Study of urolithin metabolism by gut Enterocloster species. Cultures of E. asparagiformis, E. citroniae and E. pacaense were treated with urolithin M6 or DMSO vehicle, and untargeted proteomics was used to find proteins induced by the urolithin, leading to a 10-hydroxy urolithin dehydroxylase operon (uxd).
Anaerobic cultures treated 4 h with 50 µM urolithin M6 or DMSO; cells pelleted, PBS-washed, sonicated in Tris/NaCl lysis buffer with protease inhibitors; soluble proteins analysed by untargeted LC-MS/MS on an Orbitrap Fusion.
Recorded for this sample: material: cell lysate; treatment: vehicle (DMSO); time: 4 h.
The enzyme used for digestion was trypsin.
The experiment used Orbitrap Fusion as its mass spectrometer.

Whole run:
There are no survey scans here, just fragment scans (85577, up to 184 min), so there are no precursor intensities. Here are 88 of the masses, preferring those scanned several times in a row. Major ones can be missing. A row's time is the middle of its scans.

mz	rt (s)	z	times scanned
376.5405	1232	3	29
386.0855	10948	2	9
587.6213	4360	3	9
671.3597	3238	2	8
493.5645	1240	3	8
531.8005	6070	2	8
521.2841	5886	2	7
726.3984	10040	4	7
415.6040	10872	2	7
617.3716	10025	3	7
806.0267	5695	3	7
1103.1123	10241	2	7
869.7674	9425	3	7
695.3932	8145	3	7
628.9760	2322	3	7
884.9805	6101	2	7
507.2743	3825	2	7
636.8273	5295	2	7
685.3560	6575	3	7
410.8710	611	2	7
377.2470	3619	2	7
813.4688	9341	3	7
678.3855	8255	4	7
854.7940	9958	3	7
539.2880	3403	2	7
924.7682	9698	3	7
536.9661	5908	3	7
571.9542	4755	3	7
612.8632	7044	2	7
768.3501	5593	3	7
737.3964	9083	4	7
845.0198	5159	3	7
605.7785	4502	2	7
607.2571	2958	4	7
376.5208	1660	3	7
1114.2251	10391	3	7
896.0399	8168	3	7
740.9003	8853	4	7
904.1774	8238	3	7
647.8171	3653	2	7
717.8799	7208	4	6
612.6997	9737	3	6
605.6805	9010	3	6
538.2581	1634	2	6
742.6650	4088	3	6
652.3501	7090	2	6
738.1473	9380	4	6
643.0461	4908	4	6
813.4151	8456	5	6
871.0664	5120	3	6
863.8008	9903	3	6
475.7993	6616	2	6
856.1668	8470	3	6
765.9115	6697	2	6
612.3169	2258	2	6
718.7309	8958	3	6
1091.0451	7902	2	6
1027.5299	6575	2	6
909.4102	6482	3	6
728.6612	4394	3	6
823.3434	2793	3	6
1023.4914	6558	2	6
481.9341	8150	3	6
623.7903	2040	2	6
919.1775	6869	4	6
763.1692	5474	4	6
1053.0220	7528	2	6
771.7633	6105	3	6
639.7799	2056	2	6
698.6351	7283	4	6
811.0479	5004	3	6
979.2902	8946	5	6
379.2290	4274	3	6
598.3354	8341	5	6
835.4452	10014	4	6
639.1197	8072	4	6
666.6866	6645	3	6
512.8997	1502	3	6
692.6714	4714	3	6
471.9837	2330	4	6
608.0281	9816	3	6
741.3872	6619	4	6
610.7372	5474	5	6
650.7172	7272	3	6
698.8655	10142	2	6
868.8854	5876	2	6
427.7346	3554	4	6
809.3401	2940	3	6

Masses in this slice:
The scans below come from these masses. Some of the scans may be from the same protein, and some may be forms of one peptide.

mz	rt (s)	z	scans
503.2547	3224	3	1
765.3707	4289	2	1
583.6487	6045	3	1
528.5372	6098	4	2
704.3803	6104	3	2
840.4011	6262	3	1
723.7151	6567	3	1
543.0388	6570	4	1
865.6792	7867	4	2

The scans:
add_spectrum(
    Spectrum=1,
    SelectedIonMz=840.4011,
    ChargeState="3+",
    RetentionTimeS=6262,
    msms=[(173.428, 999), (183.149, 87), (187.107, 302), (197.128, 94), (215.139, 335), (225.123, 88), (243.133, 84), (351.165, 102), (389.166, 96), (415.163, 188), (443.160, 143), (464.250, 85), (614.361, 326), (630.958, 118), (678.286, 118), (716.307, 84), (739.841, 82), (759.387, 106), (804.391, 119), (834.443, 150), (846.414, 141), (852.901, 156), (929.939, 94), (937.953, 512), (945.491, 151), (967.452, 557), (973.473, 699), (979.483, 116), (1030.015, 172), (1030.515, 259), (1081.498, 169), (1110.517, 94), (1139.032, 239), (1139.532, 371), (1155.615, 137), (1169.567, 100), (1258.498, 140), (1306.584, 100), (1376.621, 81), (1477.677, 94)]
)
Fragment annotation: 973.473 y18 2+; 967.452 y8; 937.953 y17 2+; 1139.532 y21 2+ M+1; 215.139 a2; 1030.515 y19 2+ M+1; 1139.032 y21 2+; 1030.015 y19 2+; 1081.498 y9; 852.901 y15 2+; 443.160 b4-H2O; 1110.517 y20 2+; 1477.677 y13; 929.939 b18-NH3 2+; 225.123 b2-H2O; 243.133 b2; 1376.621 y12
ID: ELGC[+58.0055]IAGINITASHNPPEYNGYK
Estimated probability: 0.90

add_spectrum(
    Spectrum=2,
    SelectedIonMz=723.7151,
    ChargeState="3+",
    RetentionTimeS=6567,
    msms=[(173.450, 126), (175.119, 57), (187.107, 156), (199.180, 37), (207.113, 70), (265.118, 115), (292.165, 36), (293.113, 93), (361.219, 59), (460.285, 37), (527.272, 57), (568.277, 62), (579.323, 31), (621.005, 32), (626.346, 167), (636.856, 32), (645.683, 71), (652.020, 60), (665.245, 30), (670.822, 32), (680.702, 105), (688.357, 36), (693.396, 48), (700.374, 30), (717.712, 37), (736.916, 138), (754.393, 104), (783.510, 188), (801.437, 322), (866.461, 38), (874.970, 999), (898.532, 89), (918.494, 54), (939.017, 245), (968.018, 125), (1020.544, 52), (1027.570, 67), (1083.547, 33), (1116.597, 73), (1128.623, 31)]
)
Fragment annotation: none
ID: unidentified

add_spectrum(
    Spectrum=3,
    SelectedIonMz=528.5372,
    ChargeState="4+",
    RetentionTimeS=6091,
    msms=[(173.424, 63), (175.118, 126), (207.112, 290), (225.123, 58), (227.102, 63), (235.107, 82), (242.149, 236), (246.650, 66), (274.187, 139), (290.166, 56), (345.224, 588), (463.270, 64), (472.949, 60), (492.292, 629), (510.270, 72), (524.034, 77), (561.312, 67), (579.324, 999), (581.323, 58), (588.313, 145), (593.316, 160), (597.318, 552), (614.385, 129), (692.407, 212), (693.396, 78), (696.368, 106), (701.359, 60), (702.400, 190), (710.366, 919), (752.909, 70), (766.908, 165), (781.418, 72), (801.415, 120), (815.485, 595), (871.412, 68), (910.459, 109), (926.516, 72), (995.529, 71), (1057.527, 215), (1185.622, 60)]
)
Fragment annotation: 579.324 y5; 710.366 b12 2+; 492.292 y4; 345.224 y3; 597.318 b10 2+; 207.112 a2; 692.407 y6; 766.908 b13 2+; 588.313 b10-H2O 2+; 274.187 y2; 175.118 y1; 801.415 b14-H2O 2+; 235.107 b2; 693.396 y12 2+; 524.034 p-H2O 4+; 510.270 b4; 995.529 b8; 561.312 y5-H2O; 246.650 y4 2+; 227.102 internal-PE; 701.359 b12-H2O 2+; 290.166 y5 2+
ID: AYKFESLRPTPELSFAVR
Estimated probability: 0.99

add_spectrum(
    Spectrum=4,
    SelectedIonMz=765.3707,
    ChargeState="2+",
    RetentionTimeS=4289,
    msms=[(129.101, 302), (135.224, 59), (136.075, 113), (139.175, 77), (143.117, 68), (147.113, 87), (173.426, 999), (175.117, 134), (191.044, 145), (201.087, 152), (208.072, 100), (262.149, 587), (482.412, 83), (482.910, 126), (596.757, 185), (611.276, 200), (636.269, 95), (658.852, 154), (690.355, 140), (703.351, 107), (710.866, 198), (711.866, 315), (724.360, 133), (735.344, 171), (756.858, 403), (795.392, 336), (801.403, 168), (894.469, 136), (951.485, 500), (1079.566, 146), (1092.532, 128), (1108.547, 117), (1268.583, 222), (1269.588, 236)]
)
Fragment annotation: none
ID: unassigned

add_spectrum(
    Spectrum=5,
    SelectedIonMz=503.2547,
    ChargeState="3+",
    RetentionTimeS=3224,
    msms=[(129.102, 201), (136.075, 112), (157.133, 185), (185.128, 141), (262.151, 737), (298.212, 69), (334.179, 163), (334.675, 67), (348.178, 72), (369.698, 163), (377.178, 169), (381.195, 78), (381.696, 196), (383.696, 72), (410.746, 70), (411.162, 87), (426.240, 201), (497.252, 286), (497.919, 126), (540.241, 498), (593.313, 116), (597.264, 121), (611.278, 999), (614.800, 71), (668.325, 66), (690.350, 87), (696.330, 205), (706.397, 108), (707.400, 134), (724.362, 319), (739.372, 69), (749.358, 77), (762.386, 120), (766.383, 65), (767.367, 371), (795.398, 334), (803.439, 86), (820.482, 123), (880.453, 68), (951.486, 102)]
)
Fragment annotation: 611.278 y5; 262.151 y2; 540.241 y4; 767.367 b9-NH3; 795.398 y7; 724.362 y6; 497.252 p-H2O 3+; 696.330 b8-NH3; 157.133 internal-AI-CO; 377.178 y3; 185.128 internal-AI; 597.264 b7-NH3; 136.075 imm(Y); 951.486 y9; 690.350 y14 2+; 411.162 b5-H2O; 383.696 b9-H2O 2+; 348.178 b8-H2O 2+; 614.800 b13-H2O 2+; 880.453 b10-NH3; 766.383 b9-H2O
ID: QGGADKGVAIAYDSR
Estimated probability: 0.99

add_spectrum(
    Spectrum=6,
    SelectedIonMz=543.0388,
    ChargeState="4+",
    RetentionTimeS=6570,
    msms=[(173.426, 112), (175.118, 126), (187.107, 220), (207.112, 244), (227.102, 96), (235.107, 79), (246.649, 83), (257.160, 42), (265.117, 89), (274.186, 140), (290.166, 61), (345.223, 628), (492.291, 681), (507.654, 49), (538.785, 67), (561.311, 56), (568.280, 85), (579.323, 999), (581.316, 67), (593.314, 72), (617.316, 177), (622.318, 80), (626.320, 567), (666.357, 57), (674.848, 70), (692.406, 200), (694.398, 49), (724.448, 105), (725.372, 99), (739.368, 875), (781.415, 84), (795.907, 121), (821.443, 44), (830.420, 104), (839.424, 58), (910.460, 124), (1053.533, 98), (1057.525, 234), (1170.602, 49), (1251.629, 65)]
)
Against scan 3, this peptide measures about 58.01 Da heavier. The peaks in common include scan 3's y1, y2, y3, y4, y4 2+, y5, y5 2+ and y6. Shifted by that mass, divided by the ion's charge: scan 3's b4 to 568.280, b8 to 1053.533, b10 2+ to 626.320, b12 2+ to 739.368, b13 2+ to 795.907.
Fragment annotation: 579.323 y5; 739.368 b12 2+; 492.291 y4; 345.223 y3; 626.320 b10 2+; 207.112 a2; 692.406 y6; 617.316 b10-H2O 2+; 274.186 y2; 175.118 y1; 795.907 b13 2+; 830.420 b14-H2O 2+; 1053.533 b8; 227.102 internal-PE; 568.280 b4; 246.649 y4 2+; 235.107 b2; 674.848 b11 2+; 538.785 p-NH3 4+; 1251.629 b10; 290.166 y5 2+; 839.424 b14 2+; 561.311 y5-H2O; 821.443 y7; 257.160 y2-NH3
ID: AYK(+58.01)FESLRPTPELSFAVR
Estimated probability: 0.70

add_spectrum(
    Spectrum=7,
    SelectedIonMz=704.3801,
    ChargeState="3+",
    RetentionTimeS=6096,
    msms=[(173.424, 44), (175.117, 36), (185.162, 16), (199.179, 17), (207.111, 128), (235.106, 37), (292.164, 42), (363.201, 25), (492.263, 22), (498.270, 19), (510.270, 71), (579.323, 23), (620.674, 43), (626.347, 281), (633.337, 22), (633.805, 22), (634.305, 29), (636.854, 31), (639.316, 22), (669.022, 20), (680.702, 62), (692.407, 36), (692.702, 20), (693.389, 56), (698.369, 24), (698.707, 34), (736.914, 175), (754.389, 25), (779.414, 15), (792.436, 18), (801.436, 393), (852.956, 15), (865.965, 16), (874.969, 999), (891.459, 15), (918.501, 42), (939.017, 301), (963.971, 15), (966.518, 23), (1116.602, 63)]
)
Same neutral mass as scan 3, in a different charge state and at about the same time. Recurring here: that scan's b2, b4, y1, y5, y6 and y12 2+.
Fragment annotation: 874.969 y15 2+; 801.436 y14 2+; 939.017 y16 2+; 626.347 y16 3+; 736.914 y13 2+; 207.111 a2; 510.270 b4; 1116.602 y10; 680.702 y17 3+; 693.389 y12 2+; 918.501 y8; 292.164 internal-YK; 235.106 b2; 692.407 y6; 175.117 y1; 698.707 p-NH3 3+; 636.854 y11 2+; 363.201 b3; 698.369 p-H2O 3+; 579.323 y5; 639.316 b5; 492.263 b4-H2O; 498.270 b8 2+; 792.436 y14-H2O 2+; 865.965 y15-H2O 2+
ID: AYKFESLRPTPELSFAVR
Estimated probability: 0.99

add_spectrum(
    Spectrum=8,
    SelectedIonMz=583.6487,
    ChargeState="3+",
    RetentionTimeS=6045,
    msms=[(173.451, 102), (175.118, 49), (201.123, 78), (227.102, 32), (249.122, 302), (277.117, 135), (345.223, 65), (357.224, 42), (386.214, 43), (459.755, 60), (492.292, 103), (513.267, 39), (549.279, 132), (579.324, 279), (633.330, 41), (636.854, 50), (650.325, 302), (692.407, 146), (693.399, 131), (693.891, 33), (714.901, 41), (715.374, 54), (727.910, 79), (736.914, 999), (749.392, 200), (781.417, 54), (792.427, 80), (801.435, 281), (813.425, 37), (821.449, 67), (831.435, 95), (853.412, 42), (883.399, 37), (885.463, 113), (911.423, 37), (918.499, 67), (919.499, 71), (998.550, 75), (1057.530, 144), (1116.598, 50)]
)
Relative to scan 7, the neutral mass is about 362.19 Da lighter. Recurring here: scan 7's y5, y6, y8, y10, y11 2+, y12 2+, y13 2+ and y14 2+. Shifted by that mass: scan 7's b5 to 277.117 (b2 here).
Fragment annotation: 736.914 y13 2+; 249.122 a2; 801.435 y14 2+; 579.324 y5; 692.407 y6; 1057.530 b9; 277.117 b2; 693.399 y12 2+; 492.292 y4; 831.435 b7; 792.427 y14-H2O 2+; 727.910 y13-H2O 2+; 201.123 internal-SL; 821.449 y7; 918.499 y8; 345.223 y3; 459.755 y8 2+; 1116.598 y10; 636.854 y11 2+; 175.118 y1; 357.224 internal-SLR; 633.330 b5; 813.425 b7-H2O; 227.102 internal-PE
ID: FESLRPTPELSFAVR
Estimated probability: 0.99
Further peaks fit a co-eluting peptide: GKDLETALGIVTYNPR, charge 3, m/z 582.98; its peaks: 386.214 y3; 549.279 y4; 650.325 y5; 749.392 y6; 885.463 b9; 919.499 y8; 998.550 b10

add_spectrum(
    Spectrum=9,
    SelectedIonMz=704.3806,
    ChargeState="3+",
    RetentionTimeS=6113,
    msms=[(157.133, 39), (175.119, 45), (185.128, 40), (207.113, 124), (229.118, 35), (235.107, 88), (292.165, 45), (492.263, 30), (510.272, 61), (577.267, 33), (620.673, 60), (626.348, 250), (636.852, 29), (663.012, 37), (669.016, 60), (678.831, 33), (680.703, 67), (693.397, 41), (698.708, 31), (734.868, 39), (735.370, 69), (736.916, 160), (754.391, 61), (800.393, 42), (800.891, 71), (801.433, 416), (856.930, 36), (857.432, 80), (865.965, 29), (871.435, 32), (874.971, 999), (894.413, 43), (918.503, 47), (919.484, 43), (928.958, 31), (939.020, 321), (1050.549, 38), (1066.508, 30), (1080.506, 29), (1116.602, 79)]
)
The same neutral mass as scan 3, at another charge and at about the same time. Recurring here: scan 3's b2, b4, y1 and y12 2+.
Fragment annotation: 874.971 y15 2+; 801.433 y14 2+; 939.020 y16 2+; 626.348 y16 3+; 736.916 y13 2+; 207.113 a2; 235.107 b2; 1116.602 y10; 680.703 y17 3+; 510.272 b4; 918.503 y8; 175.119 y1; 292.165 internal-YK; 919.484 b16 2+; 693.397 y12 2+; 698.708 p-NH3 3+; 492.263 b4-H2O; 865.965 y15-H2O 2+; 636.852 y11 2+
ID: AYKFESLRPTPELSFAVR
Estimated probability: 0.99

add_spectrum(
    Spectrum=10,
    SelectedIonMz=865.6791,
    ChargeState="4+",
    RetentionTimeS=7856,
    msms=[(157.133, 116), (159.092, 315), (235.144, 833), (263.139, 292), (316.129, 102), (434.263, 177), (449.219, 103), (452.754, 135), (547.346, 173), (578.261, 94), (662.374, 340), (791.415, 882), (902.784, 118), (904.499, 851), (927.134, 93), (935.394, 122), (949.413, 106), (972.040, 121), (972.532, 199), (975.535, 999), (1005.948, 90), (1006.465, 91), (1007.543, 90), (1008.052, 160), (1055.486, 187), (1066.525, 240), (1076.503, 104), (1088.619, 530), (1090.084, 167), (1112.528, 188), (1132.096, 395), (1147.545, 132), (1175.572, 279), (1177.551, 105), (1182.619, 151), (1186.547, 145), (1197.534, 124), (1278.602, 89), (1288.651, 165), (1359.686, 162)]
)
Fragment annotation: 975.535 y9; 791.415 y7; 904.499 y8; 235.144 a2; 1088.619 y10; 1132.096 y21 2+; 662.374 y6; 159.092 imm(W); 263.139 b2; 1066.525 y29 3+; 434.263 y4; 547.346 y5; 1182.619 y22 2+; 1186.547 b21 2+; 452.754 y8 2+; 949.413 b8; 1177.551 b21-H2O 2+; 449.219 b3; 316.129 internal-WE; 578.261 b4; 1006.465 b18-NH3 2+; 1278.602 b23 2+
ID: VYWEDGAQFTPPHDKGVTDEVLAIEDLSTVK
Estimated probability: 0.90

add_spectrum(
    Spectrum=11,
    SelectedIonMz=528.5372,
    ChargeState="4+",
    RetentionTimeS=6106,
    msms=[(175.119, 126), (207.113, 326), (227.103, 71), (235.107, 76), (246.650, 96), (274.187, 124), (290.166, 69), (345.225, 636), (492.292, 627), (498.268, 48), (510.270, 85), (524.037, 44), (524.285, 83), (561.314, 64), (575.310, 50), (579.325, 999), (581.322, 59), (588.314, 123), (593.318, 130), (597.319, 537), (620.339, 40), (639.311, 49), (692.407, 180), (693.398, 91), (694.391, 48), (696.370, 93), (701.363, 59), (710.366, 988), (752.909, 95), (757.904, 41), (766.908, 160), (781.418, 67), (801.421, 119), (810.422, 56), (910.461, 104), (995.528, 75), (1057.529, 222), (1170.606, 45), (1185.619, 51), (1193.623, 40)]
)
Same precursor as scan 3 and at about the same time. The peaks in common include scan 3's y2, y3, y4, y4 2+, y5, y5 2+, y6 and y12 2+.
Fragment annotation: 579.325 y5; 710.366 b12 2+; 345.225 y3; 492.292 y4; 597.319 b10 2+; 207.113 a2; 692.407 y6; 766.908 b13 2+; 175.119 y1; 274.187 y2; 588.314 b10-H2O 2+; 246.650 y4 2+; 693.398 y12 2+; 510.270 b4; 524.285 p-NH3 4+; 235.107 b2; 995.528 b8; 227.103 internal-PE; 290.166 y5 2+; 561.314 y5-H2O; 701.363 b12-H2O 2+; 810.422 b14 2+; 639.311 b5; 498.268 b8 2+; 524.037 p-H2O 4+; 757.904 b13-H2O 2+; 1193.623 b10
ID: AYKFESLRPTPELSFAVR
Estimated probability: 0.99

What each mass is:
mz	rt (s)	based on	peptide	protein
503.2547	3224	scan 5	QGGADKGVAIAYDSR	Phosphoglucomutase (A0A3E2VC02)
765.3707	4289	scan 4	unlabelled	-
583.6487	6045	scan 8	FESLRPTPELSFAVR	Phosphoglucomutase (A0A3E2VC02)
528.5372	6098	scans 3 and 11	AYKFESLRPTPELSFAVR	Phosphoglucomutase (A0A3E2VC02)
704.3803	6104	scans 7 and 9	AYKFESLRPTPELSFAVR	Phosphoglucomutase (A0A3E2VC02)
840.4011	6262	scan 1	ELGC[+58.0055]IAGINITASHNPPEYNGYK	Phosphoglucomutase (A0A3E2VC02)
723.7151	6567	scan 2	unlabelled	-
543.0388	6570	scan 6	AYK(+58.01)FESLRPTPELSFAVR (uncertain)	Phosphoglucomutase (A0A3E2VC02), if the peptide is right
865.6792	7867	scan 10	VYWEDGAQFTPPHDKGVTDEVLAIEDLSTVK	Phosphoglucomutase (A0A3E2VC02)

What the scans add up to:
- Scans 1, 3, 5, 7, 8, 9, 10 and 11: 5 peptides of Phosphoglucomutase (ABID13_002388, A0A3E2VC02, Enterocloster citroniae). These scans cover residues 80-94 and 115-186 of its 578 residues. Scan 6 may belong here too.